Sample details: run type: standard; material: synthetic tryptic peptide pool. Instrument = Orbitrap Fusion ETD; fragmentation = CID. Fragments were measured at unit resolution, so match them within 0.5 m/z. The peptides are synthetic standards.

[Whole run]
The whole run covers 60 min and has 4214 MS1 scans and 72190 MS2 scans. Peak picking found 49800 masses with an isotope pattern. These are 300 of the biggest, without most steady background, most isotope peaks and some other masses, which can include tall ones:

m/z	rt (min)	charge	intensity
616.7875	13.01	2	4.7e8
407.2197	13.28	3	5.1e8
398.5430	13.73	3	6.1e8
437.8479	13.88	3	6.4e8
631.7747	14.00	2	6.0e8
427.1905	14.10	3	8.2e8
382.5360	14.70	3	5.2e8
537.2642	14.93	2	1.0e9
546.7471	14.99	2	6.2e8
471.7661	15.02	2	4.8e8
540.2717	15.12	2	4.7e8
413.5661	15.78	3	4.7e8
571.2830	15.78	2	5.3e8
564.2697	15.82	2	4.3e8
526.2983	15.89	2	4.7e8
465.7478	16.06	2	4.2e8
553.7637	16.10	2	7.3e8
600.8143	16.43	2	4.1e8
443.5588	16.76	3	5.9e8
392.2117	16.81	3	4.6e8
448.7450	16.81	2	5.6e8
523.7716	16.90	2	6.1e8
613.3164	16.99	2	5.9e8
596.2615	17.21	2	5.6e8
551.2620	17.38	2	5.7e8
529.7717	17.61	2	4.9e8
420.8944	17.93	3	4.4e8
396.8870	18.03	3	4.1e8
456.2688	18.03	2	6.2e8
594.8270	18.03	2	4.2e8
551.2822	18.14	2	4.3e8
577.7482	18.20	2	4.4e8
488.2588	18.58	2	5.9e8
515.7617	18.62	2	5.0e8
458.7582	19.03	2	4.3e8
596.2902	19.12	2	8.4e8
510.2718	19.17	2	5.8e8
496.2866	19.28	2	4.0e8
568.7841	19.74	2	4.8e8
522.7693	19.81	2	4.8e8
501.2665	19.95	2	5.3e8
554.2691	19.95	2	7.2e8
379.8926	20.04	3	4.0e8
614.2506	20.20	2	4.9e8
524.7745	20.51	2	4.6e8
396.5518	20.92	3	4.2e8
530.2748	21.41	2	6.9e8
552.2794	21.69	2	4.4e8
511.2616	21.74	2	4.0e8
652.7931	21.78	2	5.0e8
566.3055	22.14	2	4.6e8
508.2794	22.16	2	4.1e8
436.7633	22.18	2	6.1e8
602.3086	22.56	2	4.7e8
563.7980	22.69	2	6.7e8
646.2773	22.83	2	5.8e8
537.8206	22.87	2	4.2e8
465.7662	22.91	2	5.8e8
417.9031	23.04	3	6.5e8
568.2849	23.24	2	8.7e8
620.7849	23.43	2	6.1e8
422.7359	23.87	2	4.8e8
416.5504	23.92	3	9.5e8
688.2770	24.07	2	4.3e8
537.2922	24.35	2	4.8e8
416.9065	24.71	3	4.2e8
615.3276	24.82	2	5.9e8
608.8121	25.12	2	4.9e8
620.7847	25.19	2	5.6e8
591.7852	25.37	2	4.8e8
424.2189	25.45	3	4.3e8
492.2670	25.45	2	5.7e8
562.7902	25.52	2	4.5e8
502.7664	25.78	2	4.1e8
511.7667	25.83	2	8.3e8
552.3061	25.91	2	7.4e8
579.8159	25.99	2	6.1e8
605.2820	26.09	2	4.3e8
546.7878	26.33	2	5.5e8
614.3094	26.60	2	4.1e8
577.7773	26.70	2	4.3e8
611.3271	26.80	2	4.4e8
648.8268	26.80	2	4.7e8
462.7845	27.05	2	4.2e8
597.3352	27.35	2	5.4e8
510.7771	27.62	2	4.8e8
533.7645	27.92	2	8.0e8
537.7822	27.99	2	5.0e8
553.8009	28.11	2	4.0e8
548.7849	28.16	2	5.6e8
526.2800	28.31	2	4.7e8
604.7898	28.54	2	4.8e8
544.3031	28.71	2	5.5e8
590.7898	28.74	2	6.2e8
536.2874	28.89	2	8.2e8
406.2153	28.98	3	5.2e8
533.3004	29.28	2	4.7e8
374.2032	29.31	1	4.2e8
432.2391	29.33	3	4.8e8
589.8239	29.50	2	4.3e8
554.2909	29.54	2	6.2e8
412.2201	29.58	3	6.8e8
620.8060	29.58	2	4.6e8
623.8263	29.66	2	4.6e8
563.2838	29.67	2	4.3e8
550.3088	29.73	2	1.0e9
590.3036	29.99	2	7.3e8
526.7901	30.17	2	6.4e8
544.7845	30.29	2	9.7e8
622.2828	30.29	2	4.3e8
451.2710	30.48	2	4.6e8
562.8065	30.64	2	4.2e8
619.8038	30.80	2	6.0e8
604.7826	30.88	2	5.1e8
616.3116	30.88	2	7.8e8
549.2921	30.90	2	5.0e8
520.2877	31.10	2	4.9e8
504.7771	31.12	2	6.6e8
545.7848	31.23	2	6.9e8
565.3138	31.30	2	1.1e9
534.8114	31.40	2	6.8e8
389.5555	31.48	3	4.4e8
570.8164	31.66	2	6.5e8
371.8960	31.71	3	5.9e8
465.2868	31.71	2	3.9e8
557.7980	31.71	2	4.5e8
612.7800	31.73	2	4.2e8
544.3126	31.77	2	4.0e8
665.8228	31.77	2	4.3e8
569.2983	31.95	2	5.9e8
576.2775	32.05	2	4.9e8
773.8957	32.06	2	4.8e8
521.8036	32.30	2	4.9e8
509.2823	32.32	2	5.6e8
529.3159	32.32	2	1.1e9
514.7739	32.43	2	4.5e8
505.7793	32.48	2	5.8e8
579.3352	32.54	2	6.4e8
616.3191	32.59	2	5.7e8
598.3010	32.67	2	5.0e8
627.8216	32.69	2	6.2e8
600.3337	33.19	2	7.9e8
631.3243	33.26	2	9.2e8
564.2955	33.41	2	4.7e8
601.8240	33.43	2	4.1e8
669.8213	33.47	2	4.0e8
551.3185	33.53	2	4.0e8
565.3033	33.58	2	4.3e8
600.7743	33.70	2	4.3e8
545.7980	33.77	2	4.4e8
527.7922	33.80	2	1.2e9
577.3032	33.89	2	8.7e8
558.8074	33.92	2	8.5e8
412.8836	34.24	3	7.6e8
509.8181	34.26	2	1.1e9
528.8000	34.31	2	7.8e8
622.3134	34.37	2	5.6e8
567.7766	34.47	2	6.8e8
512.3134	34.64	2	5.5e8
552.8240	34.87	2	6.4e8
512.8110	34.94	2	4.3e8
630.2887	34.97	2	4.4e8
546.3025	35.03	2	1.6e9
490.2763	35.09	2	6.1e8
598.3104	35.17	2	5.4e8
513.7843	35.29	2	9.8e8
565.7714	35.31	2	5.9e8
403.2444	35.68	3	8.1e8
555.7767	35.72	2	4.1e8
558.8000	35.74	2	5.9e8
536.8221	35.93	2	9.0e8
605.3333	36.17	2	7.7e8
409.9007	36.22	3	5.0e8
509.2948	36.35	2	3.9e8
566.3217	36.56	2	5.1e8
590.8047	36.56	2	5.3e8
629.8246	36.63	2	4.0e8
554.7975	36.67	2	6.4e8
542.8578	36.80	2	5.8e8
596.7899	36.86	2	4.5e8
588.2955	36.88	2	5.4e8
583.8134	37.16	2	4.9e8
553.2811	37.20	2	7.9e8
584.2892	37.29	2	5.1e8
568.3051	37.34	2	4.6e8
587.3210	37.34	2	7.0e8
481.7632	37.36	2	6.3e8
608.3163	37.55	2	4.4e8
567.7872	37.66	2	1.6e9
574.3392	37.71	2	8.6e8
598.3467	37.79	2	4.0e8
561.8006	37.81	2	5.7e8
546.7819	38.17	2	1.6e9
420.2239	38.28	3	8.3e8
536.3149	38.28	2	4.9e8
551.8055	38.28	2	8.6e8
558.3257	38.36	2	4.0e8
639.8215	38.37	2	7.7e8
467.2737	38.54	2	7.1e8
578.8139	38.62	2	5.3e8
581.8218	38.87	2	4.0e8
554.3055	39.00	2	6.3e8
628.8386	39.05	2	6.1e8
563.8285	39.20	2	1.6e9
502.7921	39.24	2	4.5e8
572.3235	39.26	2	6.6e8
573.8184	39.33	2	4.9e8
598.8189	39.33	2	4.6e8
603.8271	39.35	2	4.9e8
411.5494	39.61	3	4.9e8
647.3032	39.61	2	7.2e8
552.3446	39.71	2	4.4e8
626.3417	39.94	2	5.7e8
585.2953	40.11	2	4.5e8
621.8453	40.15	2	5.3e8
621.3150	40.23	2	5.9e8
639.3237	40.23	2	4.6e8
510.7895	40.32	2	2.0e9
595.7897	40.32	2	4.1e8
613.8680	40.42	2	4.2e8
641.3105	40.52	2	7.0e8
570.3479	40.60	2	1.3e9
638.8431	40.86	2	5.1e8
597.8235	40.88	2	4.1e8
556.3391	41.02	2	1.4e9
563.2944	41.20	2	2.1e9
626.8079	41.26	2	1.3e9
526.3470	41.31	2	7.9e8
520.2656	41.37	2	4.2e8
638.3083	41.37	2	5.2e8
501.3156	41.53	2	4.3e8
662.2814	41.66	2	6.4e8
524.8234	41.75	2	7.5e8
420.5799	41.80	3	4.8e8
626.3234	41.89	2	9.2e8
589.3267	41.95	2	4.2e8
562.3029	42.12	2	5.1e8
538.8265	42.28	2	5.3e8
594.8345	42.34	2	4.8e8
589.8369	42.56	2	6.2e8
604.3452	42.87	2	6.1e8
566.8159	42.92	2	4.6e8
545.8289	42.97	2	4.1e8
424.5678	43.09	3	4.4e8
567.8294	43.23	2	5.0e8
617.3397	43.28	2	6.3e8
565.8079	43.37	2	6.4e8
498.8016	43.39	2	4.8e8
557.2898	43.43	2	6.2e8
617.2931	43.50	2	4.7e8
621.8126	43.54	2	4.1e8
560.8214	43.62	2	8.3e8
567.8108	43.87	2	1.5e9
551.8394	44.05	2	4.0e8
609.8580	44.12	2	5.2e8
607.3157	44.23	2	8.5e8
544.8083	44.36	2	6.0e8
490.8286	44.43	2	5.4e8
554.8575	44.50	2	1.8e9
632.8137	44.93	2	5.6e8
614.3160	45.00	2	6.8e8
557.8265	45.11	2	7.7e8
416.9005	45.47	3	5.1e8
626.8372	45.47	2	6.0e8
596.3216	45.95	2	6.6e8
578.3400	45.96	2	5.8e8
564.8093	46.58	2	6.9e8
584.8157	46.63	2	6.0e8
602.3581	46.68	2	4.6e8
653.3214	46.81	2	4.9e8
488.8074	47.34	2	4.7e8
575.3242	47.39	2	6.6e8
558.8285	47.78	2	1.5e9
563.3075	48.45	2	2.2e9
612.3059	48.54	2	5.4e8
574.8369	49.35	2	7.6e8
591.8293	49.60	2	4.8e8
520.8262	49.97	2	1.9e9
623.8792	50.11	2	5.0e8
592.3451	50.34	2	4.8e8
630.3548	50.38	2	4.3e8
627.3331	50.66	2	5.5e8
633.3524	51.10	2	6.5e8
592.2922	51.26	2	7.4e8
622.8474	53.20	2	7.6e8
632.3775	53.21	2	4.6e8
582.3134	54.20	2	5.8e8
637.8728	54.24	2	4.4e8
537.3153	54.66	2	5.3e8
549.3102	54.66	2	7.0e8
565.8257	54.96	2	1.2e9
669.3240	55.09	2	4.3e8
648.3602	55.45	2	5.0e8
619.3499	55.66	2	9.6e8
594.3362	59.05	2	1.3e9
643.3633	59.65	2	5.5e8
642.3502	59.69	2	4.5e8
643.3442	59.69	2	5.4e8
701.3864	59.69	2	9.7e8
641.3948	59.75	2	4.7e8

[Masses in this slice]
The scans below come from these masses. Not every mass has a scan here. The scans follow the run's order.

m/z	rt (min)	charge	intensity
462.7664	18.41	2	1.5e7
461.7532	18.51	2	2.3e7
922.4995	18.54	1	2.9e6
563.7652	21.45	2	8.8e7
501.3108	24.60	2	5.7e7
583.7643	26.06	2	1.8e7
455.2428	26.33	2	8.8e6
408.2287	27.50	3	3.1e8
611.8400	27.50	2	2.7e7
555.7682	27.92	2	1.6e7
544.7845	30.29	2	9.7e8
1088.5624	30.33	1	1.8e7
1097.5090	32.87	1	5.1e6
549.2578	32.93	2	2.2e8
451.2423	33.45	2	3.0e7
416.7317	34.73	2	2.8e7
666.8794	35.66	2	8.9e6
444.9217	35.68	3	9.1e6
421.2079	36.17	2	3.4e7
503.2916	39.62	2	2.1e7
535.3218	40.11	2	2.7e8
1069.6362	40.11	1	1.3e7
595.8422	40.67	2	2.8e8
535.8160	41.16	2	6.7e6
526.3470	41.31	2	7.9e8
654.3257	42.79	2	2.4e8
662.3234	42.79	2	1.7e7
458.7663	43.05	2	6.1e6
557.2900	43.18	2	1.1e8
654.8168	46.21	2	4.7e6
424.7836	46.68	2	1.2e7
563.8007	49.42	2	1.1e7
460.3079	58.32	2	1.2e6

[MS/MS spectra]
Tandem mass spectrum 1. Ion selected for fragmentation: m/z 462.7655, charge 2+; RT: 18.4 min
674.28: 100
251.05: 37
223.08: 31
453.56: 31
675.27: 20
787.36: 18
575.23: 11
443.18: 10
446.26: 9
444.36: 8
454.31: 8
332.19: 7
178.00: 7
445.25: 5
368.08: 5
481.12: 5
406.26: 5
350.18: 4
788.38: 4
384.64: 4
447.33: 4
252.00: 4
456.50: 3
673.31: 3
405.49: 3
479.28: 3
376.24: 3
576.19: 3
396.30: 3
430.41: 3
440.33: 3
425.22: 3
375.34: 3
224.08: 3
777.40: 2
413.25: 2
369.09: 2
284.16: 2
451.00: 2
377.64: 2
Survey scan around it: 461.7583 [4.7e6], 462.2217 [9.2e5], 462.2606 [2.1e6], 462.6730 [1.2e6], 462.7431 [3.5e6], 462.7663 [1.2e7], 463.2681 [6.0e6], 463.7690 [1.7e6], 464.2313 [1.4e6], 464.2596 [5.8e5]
Proposed peptide: HIVEASIR
Estimated confidence: 98%
Not ruled out: none close
Identified fragments: 446.26 = y4; 575.23 = y5; 674.28 = y6; 787.36 = y7; 251.05 = b2; 350.18 = b3; 479.28 = b4; 332.19 = b3-H2O; 223.08 = a2; 453.56 = p-H2O++; 447.33 = y4 isotope; 576.19 = y5 isotope; 675.27 = y6 isotope; 788.38 = y7 isotope

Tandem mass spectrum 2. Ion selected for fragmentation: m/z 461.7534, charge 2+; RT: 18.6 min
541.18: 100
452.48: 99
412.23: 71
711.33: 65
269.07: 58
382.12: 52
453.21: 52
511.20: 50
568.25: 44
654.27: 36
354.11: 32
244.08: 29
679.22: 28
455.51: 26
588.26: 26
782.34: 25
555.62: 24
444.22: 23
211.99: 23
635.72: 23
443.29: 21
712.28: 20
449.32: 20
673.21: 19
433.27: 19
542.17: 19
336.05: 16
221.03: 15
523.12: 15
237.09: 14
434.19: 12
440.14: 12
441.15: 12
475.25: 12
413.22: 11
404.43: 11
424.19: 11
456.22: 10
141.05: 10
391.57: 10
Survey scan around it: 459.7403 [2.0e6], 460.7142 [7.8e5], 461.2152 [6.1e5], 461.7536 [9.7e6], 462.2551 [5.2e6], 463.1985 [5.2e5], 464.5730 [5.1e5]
Proposed peptide: (+26)-GGAGLEPAPK
Estimated confidence: 85%
Not ruled out: something unlisted - 15%
Identified fragments: 244.08 = y2; 412.23 = y4; 541.18 = y5; 654.27 = y6; 711.33 = y7; 782.34 = y8; 391.57 = y8++; 141.05 = b2; 211.99 = b3; 269.07 = b4; 382.12 = b5; 511.20 = b6; 679.22 = b8; 452.48 = p-H2O++; 413.22 = y4 isotope; 542.17 = y5 isotope; 712.28 = y7 isotope

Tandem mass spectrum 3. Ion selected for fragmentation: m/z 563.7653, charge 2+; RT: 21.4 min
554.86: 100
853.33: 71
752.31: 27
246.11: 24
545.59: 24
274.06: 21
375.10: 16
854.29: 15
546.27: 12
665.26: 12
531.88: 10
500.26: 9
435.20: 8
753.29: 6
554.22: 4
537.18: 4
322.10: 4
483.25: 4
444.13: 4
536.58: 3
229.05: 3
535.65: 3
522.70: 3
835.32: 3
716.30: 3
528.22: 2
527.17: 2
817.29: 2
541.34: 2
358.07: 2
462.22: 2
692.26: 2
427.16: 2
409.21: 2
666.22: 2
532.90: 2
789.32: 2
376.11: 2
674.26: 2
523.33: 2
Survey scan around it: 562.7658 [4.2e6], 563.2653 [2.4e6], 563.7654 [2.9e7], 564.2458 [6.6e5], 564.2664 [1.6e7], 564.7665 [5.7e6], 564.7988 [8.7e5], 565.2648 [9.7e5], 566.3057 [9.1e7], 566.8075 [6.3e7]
Proposed peptide: C(cam)LTSTEIM(ox)R
Estimated confidence: 99%
Not ruled out: none close
Identified fragments: 322.10 = y2; 435.20 = y3; 665.26 = y5; 752.31 = y6; 853.33 = y7; 274.06 = b2; 375.10 = b3; 462.22 = b4; 692.26 = b6; 546.27 = y4-H2O; 835.32 = y7-H2O; 358.07 = b3-NH3; 444.13 = b4-H2O; 674.26 = b6-H2O; 246.11 = a2; 554.86 = p-H2O++; 376.11 = b3 isotope; 666.22 = y5 isotope; 753.29 = y6 isotope; 854.29 = y7 isotope

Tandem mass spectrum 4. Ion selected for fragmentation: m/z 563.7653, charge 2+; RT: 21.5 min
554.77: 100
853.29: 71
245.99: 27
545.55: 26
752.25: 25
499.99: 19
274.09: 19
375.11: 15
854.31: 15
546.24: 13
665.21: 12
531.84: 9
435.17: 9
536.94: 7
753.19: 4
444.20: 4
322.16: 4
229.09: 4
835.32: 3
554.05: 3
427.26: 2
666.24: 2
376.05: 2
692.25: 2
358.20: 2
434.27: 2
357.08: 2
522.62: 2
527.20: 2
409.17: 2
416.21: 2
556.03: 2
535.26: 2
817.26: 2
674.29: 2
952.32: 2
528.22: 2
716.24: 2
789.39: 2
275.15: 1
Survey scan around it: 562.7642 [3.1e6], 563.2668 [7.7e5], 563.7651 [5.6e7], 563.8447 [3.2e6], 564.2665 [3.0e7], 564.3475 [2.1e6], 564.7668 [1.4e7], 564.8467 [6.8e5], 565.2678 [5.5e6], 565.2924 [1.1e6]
Same precursor as scan 3 and at about the same time. The peaks in common include scan 3's b2, b3, b6, y2, y3, y5, y6 and y7.
Proposed peptide: C(cam)LTSTEIM(ox)R
Estimated confidence: 99%
Not ruled out: none close
Identified fragments: 322.16 = y2; 435.17 = y3; 665.21 = y5; 752.25 = y6; 853.29 = y7; 427.26 = y7++; 274.09 = b2; 375.11 = b3; 692.25 = b6; 952.32 = b8; 546.24 = y4-H2O; 835.32 = y7-H2O; 357.08 = b3-H2O; 444.20 = b4-H2O; 245.99 = a2; 554.77 = p-H2O++; 376.05 = b3 isotope; 666.24 = y5 isotope; 753.19 = y6 isotope; 854.31 = y7 isotope

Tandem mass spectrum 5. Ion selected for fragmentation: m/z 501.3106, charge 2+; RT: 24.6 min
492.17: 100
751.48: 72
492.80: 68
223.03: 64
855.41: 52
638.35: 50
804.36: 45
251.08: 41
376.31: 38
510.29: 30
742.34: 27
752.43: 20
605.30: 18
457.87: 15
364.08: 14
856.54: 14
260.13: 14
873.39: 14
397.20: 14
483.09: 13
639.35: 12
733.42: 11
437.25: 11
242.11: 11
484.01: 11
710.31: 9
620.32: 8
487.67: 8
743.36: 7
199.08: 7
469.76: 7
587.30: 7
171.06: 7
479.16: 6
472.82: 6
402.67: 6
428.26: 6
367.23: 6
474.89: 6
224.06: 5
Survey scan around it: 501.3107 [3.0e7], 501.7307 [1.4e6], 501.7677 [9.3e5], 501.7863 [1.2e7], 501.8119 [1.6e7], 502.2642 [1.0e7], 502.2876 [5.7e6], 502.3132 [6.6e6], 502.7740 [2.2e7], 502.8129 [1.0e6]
Proposed peptide: SYLKIHLK
Estimated confidence: 99%
Not ruled out: none close
Identified fragments: 260.13 = y2; 397.20 = y3; 510.29 = y4; 638.35 = y5; 751.48 = y6; 376.31 = y6++; 457.87 = y7++; 251.08 = b2; 364.08 = b3; 605.30 = b5; 742.34 = b6; 855.41 = b7; 428.26 = b7++; 242.11 = y2-H2O; 620.32 = y5-H2O; 733.42 = y6-H2O; 587.30 = b5-H2O; 223.03 = a2; 639.35 = y5 isotope; 743.36 = b6 isotope; 752.43 = y6 isotope; 856.54 = b7 isotope

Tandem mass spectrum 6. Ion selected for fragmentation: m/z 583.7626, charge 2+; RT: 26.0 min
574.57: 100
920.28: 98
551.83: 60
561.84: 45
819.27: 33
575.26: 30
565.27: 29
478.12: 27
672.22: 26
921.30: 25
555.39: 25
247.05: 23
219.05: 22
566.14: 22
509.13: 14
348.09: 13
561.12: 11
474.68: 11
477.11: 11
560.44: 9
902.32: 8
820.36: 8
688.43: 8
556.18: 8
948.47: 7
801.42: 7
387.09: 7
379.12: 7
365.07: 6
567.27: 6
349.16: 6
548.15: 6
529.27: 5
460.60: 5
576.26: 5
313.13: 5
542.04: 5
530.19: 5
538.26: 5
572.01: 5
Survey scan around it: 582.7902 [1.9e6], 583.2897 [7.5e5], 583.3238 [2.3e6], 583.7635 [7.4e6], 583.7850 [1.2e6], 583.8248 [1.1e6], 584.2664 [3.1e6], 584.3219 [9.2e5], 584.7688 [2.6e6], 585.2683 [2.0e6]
Proposed peptide: M(ox)VTFYC(cam)TTK
Estimated confidence: 99%
Not ruled out: none close
Identified fragments: 349.16 = y3; 509.13 = y4; 672.22 = y5; 819.27 = y6; 920.28 = y7; 460.60 = y7++; 247.05 = b2; 348.09 = b3; 801.42 = y6-H2O; 902.32 = y7-H2O; 477.11 = b4-H2O; 219.05 = a2; 574.57 = p-H2O++; 820.36 = y6 isotope; 921.30 = y7 isotope

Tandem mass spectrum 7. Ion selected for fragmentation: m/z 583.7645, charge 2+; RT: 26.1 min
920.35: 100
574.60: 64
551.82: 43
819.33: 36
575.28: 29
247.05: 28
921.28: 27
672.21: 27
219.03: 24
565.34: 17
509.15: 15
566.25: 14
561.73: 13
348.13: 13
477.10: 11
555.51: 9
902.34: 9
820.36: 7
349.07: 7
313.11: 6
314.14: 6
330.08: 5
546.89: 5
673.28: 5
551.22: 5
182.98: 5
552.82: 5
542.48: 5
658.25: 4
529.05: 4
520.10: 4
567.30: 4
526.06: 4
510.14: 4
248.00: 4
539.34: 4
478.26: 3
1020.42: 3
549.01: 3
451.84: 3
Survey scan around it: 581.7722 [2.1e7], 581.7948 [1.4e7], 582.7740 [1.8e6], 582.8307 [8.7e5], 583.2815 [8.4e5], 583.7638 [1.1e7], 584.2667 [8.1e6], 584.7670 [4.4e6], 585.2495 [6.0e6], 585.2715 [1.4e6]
The same precursor as scan 6 and at about the same time. The peaks in common include that scan's b2, b3, y4, y5, y6 and y7.
Proposed peptide: M(ox)VTFYC(cam)TTK
Estimated confidence: 99%
Not ruled out: none close
Identified fragments: 509.15 = y4; 672.21 = y5; 819.33 = y6; 920.35 = y7; 247.05 = b2; 348.13 = b3; 658.25 = b5; 1020.42 = b8; 902.34 = y7-H2O; 330.08 = b3-H2O; 477.10 = b4-H2O; 219.03 = a2; 574.60 = p-H2O++; 478.26 = b4-H2O isotope; 673.28 = y5 isotope; 820.36 = y6 isotope; 921.28 = y7 isotope

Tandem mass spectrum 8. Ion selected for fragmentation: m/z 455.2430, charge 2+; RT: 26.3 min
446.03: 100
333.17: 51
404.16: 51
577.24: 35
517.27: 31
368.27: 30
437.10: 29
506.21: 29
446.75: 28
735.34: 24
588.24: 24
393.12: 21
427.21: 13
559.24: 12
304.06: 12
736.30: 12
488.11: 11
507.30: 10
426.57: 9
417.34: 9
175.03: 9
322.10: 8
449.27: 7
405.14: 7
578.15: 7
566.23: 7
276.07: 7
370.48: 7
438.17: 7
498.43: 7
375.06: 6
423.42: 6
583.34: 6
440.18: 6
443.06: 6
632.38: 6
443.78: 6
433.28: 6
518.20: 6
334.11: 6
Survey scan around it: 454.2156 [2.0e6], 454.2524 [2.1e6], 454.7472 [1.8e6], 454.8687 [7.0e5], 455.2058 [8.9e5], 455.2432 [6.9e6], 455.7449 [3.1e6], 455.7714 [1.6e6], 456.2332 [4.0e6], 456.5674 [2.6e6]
Proposed peptide: SSFALAGTR
Estimated confidence: 99%
Not ruled out: none close
Identified fragments: 276.07 = y2; 333.17 = y3; 404.16 = y4; 517.27 = y5; 588.24 = y6; 368.27 = y7++; 322.10 = b3; 393.12 = b4; 506.21 = b5; 577.24 = b6; 304.06 = b3-H2O; 375.06 = b4-H2O; 488.11 = b5-H2O; 559.24 = b6-H2O; 175.03 = b2 or y1; 735.34 = y7 or b8; 446.03 = p-H2O++; 405.14 = y4 isotope; 507.30 = b5 isotope; 518.20 = y5 isotope; 578.15 = b6 isotope

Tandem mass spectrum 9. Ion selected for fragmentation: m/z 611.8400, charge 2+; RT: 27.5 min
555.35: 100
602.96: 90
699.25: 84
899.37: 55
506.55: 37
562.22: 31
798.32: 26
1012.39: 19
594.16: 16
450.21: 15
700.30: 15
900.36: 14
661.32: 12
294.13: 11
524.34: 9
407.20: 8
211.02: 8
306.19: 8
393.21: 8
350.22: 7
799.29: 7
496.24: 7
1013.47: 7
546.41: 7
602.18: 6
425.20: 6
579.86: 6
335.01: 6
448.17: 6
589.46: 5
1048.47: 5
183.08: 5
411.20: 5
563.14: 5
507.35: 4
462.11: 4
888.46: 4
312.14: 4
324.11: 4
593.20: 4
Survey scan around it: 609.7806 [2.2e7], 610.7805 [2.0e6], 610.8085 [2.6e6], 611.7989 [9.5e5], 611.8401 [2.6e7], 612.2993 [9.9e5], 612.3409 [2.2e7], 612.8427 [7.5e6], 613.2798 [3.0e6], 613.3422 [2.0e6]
Proposed peptide: LPITVHNIC(cam)R
Estimated confidence: 99%
Not ruled out: none close
Identified fragments: 335.01 = y2; 448.17 = y3; 562.22 = y4; 699.25 = y5; 350.22 = y5++; 798.32 = y6; 899.37 = y7; 450.21 = y7++; 1012.39 = y8; 506.55 = y8++; 555.35 = y9++; 211.02 = b2; 324.11 = b3; 425.20 = b4; 524.34 = b5; 661.32 = b6; 888.46 = b8; 1048.47 = b9; 306.19 = b3-H2O; 407.20 = b4-H2O; 183.08 = a2; 496.24 = a5; 602.96 = p-H2O++; 563.14 = y4 isotope; 700.30 = y5 isotope; 799.29 = y6 isotope; 900.36 = y7 isotope; 1013.47 = y8 isotope

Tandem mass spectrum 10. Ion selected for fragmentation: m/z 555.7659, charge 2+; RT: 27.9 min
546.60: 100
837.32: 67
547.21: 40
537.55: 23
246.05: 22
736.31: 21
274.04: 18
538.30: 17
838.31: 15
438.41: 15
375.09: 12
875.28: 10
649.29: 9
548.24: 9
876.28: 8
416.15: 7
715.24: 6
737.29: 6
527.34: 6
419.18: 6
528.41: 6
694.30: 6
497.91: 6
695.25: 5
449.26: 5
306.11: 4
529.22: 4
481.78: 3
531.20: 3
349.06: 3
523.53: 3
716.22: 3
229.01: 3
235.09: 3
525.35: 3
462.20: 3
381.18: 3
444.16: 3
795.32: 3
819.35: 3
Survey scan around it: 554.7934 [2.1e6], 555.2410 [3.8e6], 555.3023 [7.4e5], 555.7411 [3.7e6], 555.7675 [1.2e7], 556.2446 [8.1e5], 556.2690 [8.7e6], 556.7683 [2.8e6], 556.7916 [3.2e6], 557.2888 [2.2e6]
Relative to scan 3, this peptide measures about 16.00 Da lighter. Shared peaks include scan 3's b2, b3 and b4. Shifted by that mass: scan 3's y2 to 306.11, y3 to 419.18, y5 to 649.29, y6 to 736.31, y7 to 837.32.
Proposed peptide: C(cam)LTSTEIMR
Estimated confidence: 99%
Not ruled out: none close
Identified fragments: 306.11 = y2; 419.18 = y3; 548.24 = y4; 649.29 = y5; 736.31 = y6; 837.32 = y7; 274.04 = b2; 375.09 = b3; 462.20 = b4; 531.20 = y4-NH3; 819.35 = y7-H2O; 444.16 = b4-H2O; 246.05 = a2; 546.60 = p-H2O++; 737.29 = y6 isotope; 838.31 = y7 isotope

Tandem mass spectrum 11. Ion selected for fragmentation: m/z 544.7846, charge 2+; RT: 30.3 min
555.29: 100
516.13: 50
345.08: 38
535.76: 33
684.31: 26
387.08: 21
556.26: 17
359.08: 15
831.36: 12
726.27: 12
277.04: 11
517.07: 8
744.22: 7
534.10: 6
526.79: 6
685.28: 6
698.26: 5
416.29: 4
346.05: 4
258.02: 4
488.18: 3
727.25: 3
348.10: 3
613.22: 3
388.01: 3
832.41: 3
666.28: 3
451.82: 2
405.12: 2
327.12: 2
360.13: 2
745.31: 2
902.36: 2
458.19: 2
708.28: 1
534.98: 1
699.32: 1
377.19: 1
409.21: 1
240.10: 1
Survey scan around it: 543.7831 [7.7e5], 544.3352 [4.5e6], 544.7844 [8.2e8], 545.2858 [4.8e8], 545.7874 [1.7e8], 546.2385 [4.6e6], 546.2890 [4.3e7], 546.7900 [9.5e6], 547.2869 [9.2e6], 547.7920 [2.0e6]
Proposed peptide: EGAFEPLPTK
Estimated confidence: 99%
Not ruled out: none close
Identified fragments: 345.08 = y3; 458.19 = y4; 555.29 = y5; 684.31 = y6; 831.36 = y7; 416.29 = y7++; 451.82 = y8++; 258.02 = b3; 405.12 = b4; 534.10 = b5; 744.22 = b7; 666.28 = y6-H2O; 387.08 = b4-H2O; 516.13 = b5-H2O; 613.22 = b6-H2O; 726.27 = b7-H2O; 535.76 = p-H2O++; 517.07 = b5-H2O isotope; 534.98 = b5 isotope; 556.26 = y5 isotope; 685.28 = y6 isotope; 745.31 = b7 isotope; 832.41 = y7 isotope

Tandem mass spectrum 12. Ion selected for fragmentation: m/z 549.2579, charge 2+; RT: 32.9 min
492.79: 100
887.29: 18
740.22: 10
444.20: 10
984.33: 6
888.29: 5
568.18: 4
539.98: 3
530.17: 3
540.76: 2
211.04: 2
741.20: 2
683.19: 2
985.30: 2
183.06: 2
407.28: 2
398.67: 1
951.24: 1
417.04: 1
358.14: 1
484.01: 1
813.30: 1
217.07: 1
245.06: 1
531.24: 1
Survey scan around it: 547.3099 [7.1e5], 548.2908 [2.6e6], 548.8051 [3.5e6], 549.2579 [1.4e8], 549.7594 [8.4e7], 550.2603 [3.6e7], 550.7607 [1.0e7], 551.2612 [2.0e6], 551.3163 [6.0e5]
Proposed peptide: IPFGDNC(cam)FK
Estimated confidence: 99%
Not ruled out: none close
Identified fragments: 568.18 = y4; 740.22 = y6; 887.29 = y7; 444.20 = y7++; 984.33 = y8; 492.79 = y8++; 211.04 = b2; 358.14 = b3; 530.17 = b5; 183.06 = a2; 539.98 = p-H2O++; 531.24 = b5 isotope; 741.20 = y6 isotope; 888.29 = y7 isotope; 985.30 = y8 isotope

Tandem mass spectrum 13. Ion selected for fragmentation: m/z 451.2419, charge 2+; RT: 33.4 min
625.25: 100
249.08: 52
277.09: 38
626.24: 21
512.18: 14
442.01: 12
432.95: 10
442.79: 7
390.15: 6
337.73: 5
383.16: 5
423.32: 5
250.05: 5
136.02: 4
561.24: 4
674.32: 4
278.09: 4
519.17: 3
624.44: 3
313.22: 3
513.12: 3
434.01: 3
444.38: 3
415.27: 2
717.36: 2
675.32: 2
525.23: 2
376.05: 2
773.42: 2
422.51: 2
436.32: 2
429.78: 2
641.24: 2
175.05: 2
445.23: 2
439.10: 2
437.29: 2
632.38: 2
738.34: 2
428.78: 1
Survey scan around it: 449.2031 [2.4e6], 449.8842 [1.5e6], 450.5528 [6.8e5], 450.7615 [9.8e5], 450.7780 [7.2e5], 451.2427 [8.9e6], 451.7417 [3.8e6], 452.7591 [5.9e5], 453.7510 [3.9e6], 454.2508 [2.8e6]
Proposed peptide: YIIELNH
Estimated confidence: 98%
Not ruled out: none close
Identified fragments: 383.16 = y3; 512.18 = y4; 625.25 = y5; 313.22 = y5++; 277.09 = b2; 390.15 = b3; 519.17 = b4; 249.08 = a2; 442.01 = p-H2O++; 513.12 = y4 isotope; 626.24 = y5 isotope

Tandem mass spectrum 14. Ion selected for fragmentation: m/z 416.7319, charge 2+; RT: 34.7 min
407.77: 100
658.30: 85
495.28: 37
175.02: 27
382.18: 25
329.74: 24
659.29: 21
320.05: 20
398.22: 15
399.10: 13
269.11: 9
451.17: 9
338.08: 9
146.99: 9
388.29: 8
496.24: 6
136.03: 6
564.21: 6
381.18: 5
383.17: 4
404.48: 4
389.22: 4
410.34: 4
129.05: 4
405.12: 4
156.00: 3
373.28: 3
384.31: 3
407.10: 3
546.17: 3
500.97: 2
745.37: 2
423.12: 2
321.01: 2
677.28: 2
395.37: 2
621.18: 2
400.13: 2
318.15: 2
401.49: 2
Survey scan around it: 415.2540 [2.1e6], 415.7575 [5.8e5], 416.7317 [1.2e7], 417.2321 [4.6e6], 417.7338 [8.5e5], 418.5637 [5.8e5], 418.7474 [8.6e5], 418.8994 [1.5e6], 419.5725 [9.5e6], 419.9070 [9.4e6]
Proposed peptide: SSYLLIH
Estimated confidence: 45%
Not ruled out: SSYLIIH - 25%; SSYILLH - 25%
Mass alone cannot separate the I and L versions.
Identified fragments (best match): 156.00 = y1; 269.11 = y2; 382.18 = y3; 495.28 = y4; 658.30 = y5; 329.74 = y5++; 745.37 = y6; 373.28 = y6++; 175.02 = b2; 338.08 = b3; 451.17 = b4; 564.21 = b5; 677.28 = b6; 320.05 = b3-H2O; 546.17 = b5-H2O; 146.99 = a2; 407.77 = p-H2O++; 136.03 = immonium Y; 383.17 = y3 isotope; 496.24 = y4 isotope

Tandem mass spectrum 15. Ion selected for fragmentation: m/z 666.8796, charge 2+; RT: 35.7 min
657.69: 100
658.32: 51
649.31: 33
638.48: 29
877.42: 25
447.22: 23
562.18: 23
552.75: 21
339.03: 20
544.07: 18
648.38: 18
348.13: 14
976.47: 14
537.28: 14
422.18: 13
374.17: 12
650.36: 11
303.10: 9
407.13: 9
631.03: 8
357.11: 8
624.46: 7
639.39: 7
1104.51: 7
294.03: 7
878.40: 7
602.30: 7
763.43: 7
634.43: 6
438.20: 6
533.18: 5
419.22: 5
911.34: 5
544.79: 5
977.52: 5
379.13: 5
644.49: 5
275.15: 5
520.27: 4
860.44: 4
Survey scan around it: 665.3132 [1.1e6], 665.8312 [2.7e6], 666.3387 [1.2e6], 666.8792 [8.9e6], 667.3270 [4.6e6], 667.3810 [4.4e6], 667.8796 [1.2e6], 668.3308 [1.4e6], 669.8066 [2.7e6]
Proposed peptide: EVQVNLIDFKK
Estimated confidence: 99%
Not ruled out: none close
Identified fragments: 275.15 = y2; 422.18 = y3; 537.28 = y4; 650.36 = y5; 763.43 = y6; 877.42 = y7; 976.47 = y8; 1104.51 = y9; 552.75 = y9++; 602.30 = y10++; 357.11 = b3; 911.34 = b8; 520.27 = y4-NH3; 860.44 = y7-NH3; 339.03 = b3-H2O; 438.20 = b4-H2O; 657.69 = p-H2O++; 878.40 = y7 isotope; 977.52 = y8 isotope

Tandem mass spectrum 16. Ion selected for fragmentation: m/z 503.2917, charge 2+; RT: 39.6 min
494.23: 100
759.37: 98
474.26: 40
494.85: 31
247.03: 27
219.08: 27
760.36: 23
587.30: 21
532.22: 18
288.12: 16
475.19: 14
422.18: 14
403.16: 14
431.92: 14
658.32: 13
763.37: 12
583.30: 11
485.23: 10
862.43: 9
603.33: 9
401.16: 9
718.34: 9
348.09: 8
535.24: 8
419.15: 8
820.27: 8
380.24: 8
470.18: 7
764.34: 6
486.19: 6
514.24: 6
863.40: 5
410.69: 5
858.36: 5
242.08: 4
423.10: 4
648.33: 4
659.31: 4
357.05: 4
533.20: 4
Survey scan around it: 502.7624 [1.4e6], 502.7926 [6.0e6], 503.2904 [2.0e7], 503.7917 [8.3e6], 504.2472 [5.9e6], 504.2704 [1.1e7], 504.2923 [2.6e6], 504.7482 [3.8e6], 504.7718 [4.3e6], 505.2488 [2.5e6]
Proposed peptide: FVTALADLR
Estimated confidence: 99%
Not ruled out: none close
Identified fragments: 288.12 = y2; 403.16 = y3; 474.26 = y4; 587.30 = y5; 658.32 = y6; 759.37 = y7; 380.24 = y7++; 858.36 = y8; 247.03 = b2; 348.09 = b3; 419.15 = b4; 532.22 = b5; 603.33 = b6; 718.34 = b7; 401.16 = b4-H2O; 514.24 = b5-H2O; 219.08 = a2; 494.23 = p-H2O++; 475.19 = y4 isotope; 533.20 = b5 isotope; 659.31 = y6 isotope; 760.36 = y7 isotope

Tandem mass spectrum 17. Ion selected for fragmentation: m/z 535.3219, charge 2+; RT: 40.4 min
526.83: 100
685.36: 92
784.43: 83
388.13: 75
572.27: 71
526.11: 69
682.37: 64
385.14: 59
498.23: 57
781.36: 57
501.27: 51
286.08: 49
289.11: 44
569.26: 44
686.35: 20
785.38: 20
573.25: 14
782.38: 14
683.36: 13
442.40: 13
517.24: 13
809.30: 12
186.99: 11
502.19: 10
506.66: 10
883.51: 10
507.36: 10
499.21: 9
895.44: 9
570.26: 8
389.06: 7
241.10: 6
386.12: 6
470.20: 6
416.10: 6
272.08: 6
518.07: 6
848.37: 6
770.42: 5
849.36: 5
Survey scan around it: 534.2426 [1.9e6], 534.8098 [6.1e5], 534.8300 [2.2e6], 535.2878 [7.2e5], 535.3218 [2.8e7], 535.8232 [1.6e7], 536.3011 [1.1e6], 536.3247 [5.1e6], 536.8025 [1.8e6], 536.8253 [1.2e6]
Proposed peptide: DAVVIALVNR
Estimated confidence: 99%
Not ruled out: none close
Identified fragments: 289.11 = y2; 388.13 = y3; 501.27 = y4; 572.27 = y5; 685.36 = y6; 784.43 = y7; 883.51 = y8; 442.40 = y8++; 186.99 = b2; 286.08 = b3; 385.14 = b4; 498.23 = b5; 569.26 = b6; 682.37 = b7; 781.36 = b8; 895.44 = b9; 272.08 = y2-NH3; 470.20 = a5; 526.11 = p-H2O++; 386.12 = b4 isotope; 389.06 = y3 isotope; 499.21 = b5 isotope; 502.19 = y4 isotope; 570.26 = b6 isotope; 573.25 = y5 isotope; 683.36 = b7 isotope; 686.35 = y6 isotope; 782.38 = b8 isotope; 785.38 = y7 isotope

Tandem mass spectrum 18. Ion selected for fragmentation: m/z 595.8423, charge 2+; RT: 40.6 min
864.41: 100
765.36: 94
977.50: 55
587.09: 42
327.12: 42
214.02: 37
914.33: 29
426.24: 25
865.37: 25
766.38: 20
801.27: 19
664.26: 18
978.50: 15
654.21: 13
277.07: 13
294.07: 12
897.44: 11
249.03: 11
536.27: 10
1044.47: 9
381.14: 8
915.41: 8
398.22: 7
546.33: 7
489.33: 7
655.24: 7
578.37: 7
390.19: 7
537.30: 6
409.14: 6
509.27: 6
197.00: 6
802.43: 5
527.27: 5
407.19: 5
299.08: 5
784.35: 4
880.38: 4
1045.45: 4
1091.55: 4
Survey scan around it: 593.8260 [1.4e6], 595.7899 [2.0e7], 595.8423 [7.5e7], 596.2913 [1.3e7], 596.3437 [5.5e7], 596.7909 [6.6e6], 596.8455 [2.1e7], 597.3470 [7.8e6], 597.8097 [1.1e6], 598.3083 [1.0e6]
Proposed peptide: VNIVTQEIFK
Estimated confidence: 99%
Not ruled out: none close
Identified fragments: 294.07 = y2; 407.19 = y3; 536.27 = y4; 664.26 = y5; 765.36 = y6; 864.41 = y7; 977.50 = y8; 489.33 = y8++; 1091.55 = y9; 546.33 = y9++; 214.02 = b2; 327.12 = b3; 426.24 = b4; 527.27 = b5; 784.35 = b7; 897.44 = b8; 1044.47 = b9; 277.07 = y2-NH3; 390.19 = y3-NH3; 197.00 = b2-NH3; 409.14 = b4-NH3; 509.27 = b5-H2O; 880.38 = b8-NH3; 299.08 = a3; 398.22 = a4; 587.09 = p-H2O++; 865.37 = y7 isotope; 978.50 = y8 isotope; 1045.45 = b9 isotope

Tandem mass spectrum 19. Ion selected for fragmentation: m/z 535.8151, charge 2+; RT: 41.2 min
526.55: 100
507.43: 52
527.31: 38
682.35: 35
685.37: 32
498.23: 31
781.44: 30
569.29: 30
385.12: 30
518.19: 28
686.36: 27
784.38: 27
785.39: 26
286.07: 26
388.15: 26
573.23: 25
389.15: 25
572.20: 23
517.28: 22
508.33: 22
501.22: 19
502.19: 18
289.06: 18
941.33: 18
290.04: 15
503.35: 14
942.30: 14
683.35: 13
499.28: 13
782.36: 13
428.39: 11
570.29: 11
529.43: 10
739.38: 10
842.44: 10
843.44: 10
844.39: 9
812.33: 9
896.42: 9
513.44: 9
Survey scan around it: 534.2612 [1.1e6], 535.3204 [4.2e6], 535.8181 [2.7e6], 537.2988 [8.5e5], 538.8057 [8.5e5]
Relative to scan 17, the neutral mass is about 0.99 Da heavier. The peaks in common include that scan's b3, b4, b5, b6, b7 and b8.
Proposed peptide: DAVVIALVN(deam)R
Estimated confidence: 90%
Not ruled out: none close
Identified fragments: 290.04 = y2; 389.15 = y3; 573.23 = y5; 686.36 = y6; 785.39 = y7; 286.07 = b3; 385.12 = b4; 498.23 = b5; 569.29 = b6; 682.35 = b7; 781.44 = b8; 896.42 = b9; 526.55 = p-H2O++; 499.28 = b5 isotope; 570.29 = b6 isotope; 683.35 = b7 isotope; 782.36 = b8 isotope

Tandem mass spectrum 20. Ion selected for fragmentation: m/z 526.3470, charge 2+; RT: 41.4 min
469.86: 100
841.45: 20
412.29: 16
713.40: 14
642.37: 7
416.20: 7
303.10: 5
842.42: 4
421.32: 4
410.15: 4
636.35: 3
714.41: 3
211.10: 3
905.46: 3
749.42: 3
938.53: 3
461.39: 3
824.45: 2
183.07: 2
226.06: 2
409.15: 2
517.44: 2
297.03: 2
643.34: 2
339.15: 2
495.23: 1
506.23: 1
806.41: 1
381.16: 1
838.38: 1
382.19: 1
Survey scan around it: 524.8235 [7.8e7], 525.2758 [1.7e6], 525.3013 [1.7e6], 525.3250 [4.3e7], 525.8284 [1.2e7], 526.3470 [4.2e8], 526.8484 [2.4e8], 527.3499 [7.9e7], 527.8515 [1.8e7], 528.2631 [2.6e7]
Proposed peptide: LPQALIIGVK
Estimated confidence: 50%
Not ruled out: LPQAIIIGVK - 50%
Mass alone cannot separate the I and L versions.
Identified fragments (best match): 303.10 = y3; 416.20 = y4; 642.37 = y6; 713.40 = y7; 841.45 = y8; 421.32 = y8++; 938.53 = y9; 469.86 = y9++; 211.10 = b2; 339.15 = b3; 410.15 = b4; 636.35 = b6; 749.42 = b7; 806.41 = b8; 905.46 = b9; 824.45 = y8-NH3; 412.29 = y8-H2O++; 506.23 = b5-NH3; 183.07 = a2; 643.34 = y6 isotope; 714.41 = y7 isotope; 842.42 = y8 isotope

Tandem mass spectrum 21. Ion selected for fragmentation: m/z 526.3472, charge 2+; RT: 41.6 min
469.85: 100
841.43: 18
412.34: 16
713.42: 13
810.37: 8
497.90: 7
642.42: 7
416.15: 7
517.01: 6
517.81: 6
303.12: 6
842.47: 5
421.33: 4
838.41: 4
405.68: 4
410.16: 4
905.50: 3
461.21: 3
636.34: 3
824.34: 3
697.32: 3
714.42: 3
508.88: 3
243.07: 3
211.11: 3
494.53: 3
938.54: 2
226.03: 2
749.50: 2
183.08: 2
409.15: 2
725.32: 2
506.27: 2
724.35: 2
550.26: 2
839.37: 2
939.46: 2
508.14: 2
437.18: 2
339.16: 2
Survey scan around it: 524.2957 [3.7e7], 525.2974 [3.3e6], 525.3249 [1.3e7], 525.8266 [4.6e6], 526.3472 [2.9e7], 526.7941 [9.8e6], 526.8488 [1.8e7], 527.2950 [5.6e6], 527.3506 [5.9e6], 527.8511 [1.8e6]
Proposed peptide: LPQALIIGVK
Estimated confidence: 50%
Not ruled out: LPQAIIIGVK - 50%
Mass alone cannot separate the I and L versions.
Identified fragments (best match): 303.12 = y3; 416.15 = y4; 642.42 = y6; 713.42 = y7; 841.43 = y8; 421.33 = y8++; 938.54 = y9; 469.85 = y9++; 211.11 = b2; 339.16 = b3; 410.16 = b4; 636.34 = b6; 749.50 = b7; 905.50 = b9; 412.34 = y8-H2O++; 506.27 = b5-NH3; 183.08 = a2; 714.42 = y7 isotope; 842.47 = y8 isotope; 939.46 = y9 isotope

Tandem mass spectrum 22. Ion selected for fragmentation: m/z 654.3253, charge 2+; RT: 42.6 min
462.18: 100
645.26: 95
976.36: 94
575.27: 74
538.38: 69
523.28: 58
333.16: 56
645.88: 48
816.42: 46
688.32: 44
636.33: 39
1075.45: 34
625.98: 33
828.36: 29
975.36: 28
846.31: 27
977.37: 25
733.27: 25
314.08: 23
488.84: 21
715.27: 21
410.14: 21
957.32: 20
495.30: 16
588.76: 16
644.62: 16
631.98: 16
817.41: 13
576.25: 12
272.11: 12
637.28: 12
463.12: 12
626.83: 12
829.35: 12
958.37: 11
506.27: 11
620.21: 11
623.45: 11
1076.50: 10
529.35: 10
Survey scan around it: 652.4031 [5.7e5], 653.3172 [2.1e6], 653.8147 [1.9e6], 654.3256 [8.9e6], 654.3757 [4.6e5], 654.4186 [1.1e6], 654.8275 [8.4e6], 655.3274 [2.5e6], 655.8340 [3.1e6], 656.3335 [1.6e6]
Proposed peptide: MTVC(cam)QLIEGTR
Estimated confidence: 99%
Not ruled out: none close
Identified fragments: 333.16 = y3; 462.18 = y4; 575.27 = y5; 688.32 = y6; 816.42 = y7; 976.36 = y8; 488.84 = y8++; 1075.45 = y9; 538.38 = y9++; 588.76 = y10++; 620.21 = b5; 733.27 = b6; 846.31 = b7; 975.36 = b8; 529.35 = y9-H2O++; 314.08 = b3-H2O; 715.27 = b6-H2O; 828.36 = b7-H2O; 957.32 = b8-H2O; 645.26 = p-H2O++; 463.12 = y4 isotope; 576.25 = y5 isotope; 817.41 = y7 isotope; 977.37 = y8 isotope; 1076.50 = y9 isotope

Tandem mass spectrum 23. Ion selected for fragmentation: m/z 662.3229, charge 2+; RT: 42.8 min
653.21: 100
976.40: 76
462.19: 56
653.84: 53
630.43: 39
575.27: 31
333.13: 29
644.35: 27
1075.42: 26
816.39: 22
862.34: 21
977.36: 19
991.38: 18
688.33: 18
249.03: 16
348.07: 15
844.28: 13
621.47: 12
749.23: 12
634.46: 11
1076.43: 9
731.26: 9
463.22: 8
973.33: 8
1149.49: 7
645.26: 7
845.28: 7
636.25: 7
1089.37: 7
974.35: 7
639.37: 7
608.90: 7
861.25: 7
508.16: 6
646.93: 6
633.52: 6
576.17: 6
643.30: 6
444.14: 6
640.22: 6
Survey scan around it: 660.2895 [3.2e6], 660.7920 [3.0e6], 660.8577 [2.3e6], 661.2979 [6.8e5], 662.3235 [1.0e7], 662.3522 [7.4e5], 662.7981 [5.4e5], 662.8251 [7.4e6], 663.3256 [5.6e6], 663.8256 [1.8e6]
Compared with scan 22, this peptide measures about 16.00 Da heavier. The peaks in common include that scan's y3, y4, y5, y6, y7, y8 and y9. Shifted by that mass: scan 22's b5 to 636.25, b6 to 749.23, b7 to 862.34, b8 to 991.38.
Proposed peptide: M(ox)TVC(cam)QLIEGTR
Estimated confidence: 99%
Not ruled out: none close
Identified fragments: 333.13 = y3; 462.19 = y4; 575.27 = y5; 688.33 = y6; 816.39 = y7; 976.40 = y8; 1075.42 = y9; 249.03 = b2; 348.07 = b3; 508.16 = b4; 636.25 = b5; 749.23 = b6; 862.34 = b7; 991.38 = b8; 1149.49 = b10; 444.14 = y4-H2O; 731.26 = b6-H2O; 844.28 = b7-H2O; 973.33 = b8-H2O; 653.21 = p-H2O++; 463.22 = y4 isotope; 576.17 = y5 isotope; 977.36 = y8 isotope; 1076.43 = y9 isotope

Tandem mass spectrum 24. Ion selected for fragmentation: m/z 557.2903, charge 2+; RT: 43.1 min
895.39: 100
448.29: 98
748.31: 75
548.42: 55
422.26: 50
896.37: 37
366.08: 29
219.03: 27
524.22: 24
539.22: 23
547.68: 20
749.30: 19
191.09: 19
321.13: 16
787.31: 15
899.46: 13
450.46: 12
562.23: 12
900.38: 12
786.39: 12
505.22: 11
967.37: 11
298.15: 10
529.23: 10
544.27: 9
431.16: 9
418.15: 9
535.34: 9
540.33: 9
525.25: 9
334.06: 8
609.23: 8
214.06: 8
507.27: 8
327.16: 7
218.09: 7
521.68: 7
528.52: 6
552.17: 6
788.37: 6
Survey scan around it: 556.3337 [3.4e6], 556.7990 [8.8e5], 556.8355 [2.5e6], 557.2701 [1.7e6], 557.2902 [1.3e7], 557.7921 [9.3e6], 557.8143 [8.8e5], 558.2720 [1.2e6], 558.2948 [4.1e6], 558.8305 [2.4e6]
Proposed peptide: AFFWGSSLAK
Estimated confidence: 99%
Not ruled out: none close
Identified fragments: 218.09 = y2; 418.15 = y4; 505.22 = y5; 562.23 = y6; 748.31 = y7; 895.39 = y8; 448.29 = y8++; 521.68 = y9++; 219.03 = b2; 366.08 = b3; 552.17 = b4; 609.23 = b5; 967.37 = b9; 544.27 = y6-H2O; 191.09 = a2; 524.22 = a4; 548.42 = p-H2O++; 749.30 = y7 isotope

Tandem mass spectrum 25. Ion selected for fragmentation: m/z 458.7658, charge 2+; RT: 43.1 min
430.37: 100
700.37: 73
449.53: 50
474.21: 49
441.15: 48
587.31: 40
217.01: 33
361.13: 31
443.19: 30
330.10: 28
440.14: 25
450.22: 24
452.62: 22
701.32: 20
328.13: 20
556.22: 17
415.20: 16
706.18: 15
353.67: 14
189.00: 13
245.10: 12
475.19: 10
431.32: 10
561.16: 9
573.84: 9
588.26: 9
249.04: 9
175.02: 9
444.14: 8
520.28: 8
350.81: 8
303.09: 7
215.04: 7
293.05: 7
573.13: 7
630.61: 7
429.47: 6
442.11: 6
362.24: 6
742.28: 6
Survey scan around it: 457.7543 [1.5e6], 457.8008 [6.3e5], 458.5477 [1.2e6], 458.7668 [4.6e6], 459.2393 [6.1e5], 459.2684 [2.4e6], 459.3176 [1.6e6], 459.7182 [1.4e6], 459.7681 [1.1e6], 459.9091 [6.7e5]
Proposed peptide: SELLLWR
Estimated confidence: 98%
Not ruled out: none close
Identified fragments: 175.02 = y1; 361.13 = y2; 474.21 = y3; 587.31 = y4; 700.37 = y5; 350.81 = y5++; 217.01 = b2; 330.10 = b3; 443.19 = b4; 556.22 = b5; 742.28 = b6; 189.00 = a2; 415.20 = y6++ or a4; 449.53 = p-H2O++; 362.24 = y2 isotope; 444.14 = b4 isotope; 475.19 = y3 isotope; 588.26 = y4 isotope; 701.32 = y5 isotope

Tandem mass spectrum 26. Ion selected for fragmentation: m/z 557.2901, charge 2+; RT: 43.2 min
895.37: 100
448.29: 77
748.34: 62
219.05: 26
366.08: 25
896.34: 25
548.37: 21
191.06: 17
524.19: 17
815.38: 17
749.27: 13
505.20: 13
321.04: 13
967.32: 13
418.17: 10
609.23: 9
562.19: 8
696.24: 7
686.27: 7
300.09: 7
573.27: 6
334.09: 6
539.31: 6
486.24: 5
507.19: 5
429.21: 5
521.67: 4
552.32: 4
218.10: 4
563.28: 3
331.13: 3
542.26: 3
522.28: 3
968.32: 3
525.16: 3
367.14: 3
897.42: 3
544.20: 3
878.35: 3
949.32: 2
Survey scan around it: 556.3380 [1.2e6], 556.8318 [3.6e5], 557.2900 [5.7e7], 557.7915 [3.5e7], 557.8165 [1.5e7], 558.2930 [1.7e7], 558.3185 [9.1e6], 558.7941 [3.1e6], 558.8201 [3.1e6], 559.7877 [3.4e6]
The same precursor as scan 24 and at about the same time. The peaks in common include scan 24's y2, y4, y5, y6, y7, y8, y8++ and y9++.
Proposed peptide: AFFWGSSLAK
Estimated confidence: 99%
Not ruled out: none close
Identified fragments: 218.10 = y2; 331.13 = y3; 418.17 = y4; 505.20 = y5; 562.19 = y6; 748.34 = y7; 895.37 = y8; 448.29 = y8++; 521.67 = y9++; 219.05 = b2; 366.08 = b3; 552.32 = b4; 609.23 = b5; 696.24 = b6; 967.32 = b9; 544.20 = y6-H2O; 949.32 = b9-H2O; 191.06 = a2; 524.19 = a4; 548.37 = p-H2O++; 367.14 = b3 isotope; 563.28 = y6 isotope; 749.27 = y7 isotope; 968.32 = b9 isotope

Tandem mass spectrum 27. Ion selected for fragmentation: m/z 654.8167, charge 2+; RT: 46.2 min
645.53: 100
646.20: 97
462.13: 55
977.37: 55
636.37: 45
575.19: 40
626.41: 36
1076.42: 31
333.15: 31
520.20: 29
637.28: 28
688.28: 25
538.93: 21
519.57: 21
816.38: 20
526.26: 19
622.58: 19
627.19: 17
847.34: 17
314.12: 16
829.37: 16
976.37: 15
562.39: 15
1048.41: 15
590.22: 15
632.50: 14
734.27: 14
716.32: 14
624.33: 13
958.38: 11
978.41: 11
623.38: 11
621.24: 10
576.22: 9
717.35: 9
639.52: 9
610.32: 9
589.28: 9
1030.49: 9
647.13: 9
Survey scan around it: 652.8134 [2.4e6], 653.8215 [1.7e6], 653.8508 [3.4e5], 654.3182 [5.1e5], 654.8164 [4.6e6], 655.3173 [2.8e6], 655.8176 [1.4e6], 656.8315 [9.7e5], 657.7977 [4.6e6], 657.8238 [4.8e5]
Compared with scan 22, the neutral mass is about 0.98 Da heavier. The peaks in common include that scan's y3, y4, y5 and y6.
Proposed peptide: MTVC(cam)Q(deam)LIEGTR
Estimated confidence: 99%
Not ruled out: none close
Identified fragments: 333.15 = y3; 462.13 = y4; 575.19 = y5; 688.28 = y6; 977.37 = y8; 1076.42 = y9; 538.93 = y9++; 589.28 = y10++; 621.24 = b5; 734.27 = b6; 847.34 = b7; 976.37 = b8; 314.12 = b3-H2O; 716.32 = b6-H2O; 829.37 = b7-H2O; 958.38 = b8-H2O; 645.53 = p-H2O++; 576.22 = y5 isotope; 978.41 = y8 isotope

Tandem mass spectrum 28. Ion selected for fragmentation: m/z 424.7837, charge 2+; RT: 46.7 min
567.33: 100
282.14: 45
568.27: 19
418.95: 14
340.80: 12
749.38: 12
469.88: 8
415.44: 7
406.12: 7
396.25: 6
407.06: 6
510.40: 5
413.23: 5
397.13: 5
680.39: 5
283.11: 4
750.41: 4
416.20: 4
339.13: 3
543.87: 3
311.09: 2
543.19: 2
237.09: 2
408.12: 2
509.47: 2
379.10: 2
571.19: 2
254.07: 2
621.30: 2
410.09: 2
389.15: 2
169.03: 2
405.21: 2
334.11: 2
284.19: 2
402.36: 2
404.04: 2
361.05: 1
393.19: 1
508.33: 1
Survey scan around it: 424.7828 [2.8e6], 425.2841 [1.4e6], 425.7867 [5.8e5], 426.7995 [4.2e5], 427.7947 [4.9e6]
Proposed peptide: not identified

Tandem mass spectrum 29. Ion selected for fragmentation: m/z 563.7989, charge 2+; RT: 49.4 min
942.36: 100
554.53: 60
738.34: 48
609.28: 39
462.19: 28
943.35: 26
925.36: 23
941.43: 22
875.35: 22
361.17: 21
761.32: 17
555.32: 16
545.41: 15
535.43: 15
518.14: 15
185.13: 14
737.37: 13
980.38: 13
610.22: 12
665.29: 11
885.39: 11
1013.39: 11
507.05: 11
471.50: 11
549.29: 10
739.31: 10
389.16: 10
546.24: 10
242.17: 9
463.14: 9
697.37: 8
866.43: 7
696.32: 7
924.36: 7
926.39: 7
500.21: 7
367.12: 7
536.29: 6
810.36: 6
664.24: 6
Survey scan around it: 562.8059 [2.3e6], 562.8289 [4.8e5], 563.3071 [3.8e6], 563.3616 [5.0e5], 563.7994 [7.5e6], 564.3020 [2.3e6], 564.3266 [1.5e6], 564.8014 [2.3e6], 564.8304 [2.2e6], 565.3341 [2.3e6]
Proposed peptide: LAGFQ(deam)FPFAK
Estimated confidence: 99%
Not ruled out: none close
Identified fragments: 462.19 = y4; 609.28 = y5; 738.34 = y6; 885.39 = y7; 942.36 = y8; 1013.39 = y9; 185.13 = b2; 242.17 = b3; 389.16 = b4; 518.14 = b5; 665.29 = b6; 980.38 = b9; 924.36 = y8-H2O; 925.36 = y8-NH3; 500.21 = b5-H2O; 361.17 = a4; 554.53 = p-H2O++; 463.14 = y4 isotope; 610.22 = y5 isotope; 739.31 = y6 isotope; 926.39 = y8-NH3 isotope; 943.35 = y8 isotope

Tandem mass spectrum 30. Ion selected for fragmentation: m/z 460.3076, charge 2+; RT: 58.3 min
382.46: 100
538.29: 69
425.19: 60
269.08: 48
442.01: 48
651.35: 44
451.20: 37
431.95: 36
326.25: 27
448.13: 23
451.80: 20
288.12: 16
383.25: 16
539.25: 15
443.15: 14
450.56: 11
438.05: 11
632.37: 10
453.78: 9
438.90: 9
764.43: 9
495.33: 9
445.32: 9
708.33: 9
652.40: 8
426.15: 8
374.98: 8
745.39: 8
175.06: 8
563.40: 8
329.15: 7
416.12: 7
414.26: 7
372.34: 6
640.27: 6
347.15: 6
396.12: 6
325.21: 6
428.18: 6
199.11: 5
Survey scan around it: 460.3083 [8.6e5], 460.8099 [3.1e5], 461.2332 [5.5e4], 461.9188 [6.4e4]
Proposed peptide: (ac)-LLLLHLR
Estimated confidence: 50%
Not ruled out: (ac)-LLIIHLR - 40%
Mass alone cannot separate the I and L versions.
Identified fragments (best match): 175.06 = y1; 288.12 = y2; 425.19 = y3; 538.29 = y4; 651.35 = y5; 326.25 = y5++; 764.43 = y6; 269.08 = b2; 495.33 = b4; 632.37 = b5; 745.39 = b6; 451.20 = p-H2O++; 426.15 = y3 isotope; 539.25 = y4 isotope; 652.40 = y5 isotope

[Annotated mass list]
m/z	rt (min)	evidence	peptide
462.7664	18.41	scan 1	HIVEASIR
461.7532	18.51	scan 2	(+26)-GGAGLEPAPK
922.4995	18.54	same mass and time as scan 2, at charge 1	(+26)-GGAGLEPAPK
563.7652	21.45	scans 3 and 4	C(cam)LTSTEIM(ox)R
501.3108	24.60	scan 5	SYLKIHLK
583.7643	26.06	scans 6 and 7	M(ox)VTFYC(cam)TTK
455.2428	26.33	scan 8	SSFALAGTR
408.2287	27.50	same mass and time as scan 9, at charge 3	LPITVHNIC(cam)R
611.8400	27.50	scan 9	LPITVHNIC(cam)R
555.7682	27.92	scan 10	C(cam)LTSTEIMR
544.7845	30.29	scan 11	EGAFEPLPTK
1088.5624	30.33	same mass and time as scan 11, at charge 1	EGAFEPLPTK
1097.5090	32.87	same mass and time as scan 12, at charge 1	IPFGDNC(cam)FK
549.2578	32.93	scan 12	IPFGDNC(cam)FK
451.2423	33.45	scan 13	YIIELNH
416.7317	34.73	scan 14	SSYLLIH (I or L uncertain)
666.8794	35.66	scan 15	EVQVNLIDFKK
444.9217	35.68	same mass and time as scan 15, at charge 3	EVQVNLIDFKK
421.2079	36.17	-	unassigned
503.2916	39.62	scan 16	FVTALADLR
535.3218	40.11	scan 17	DAVVIALVNR
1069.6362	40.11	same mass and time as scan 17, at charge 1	DAVVIALVNR
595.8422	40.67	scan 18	VNIVTQEIFK
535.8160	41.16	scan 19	DAVVIALVN(deam)R
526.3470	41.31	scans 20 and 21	LPQALIIGVK (I or L uncertain)
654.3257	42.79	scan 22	MTVC(cam)QLIEGTR
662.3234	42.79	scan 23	M(ox)TVC(cam)QLIEGTR
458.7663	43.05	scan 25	SELLLWR
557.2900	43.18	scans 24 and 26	AFFWGSSLAK
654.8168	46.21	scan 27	MTVC(cam)Q(deam)LIEGTR
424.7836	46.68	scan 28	unassigned
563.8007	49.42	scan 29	LAGFQ(deam)FPFAK
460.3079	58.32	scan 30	(ac)-LLLLHLR (I or L uncertain)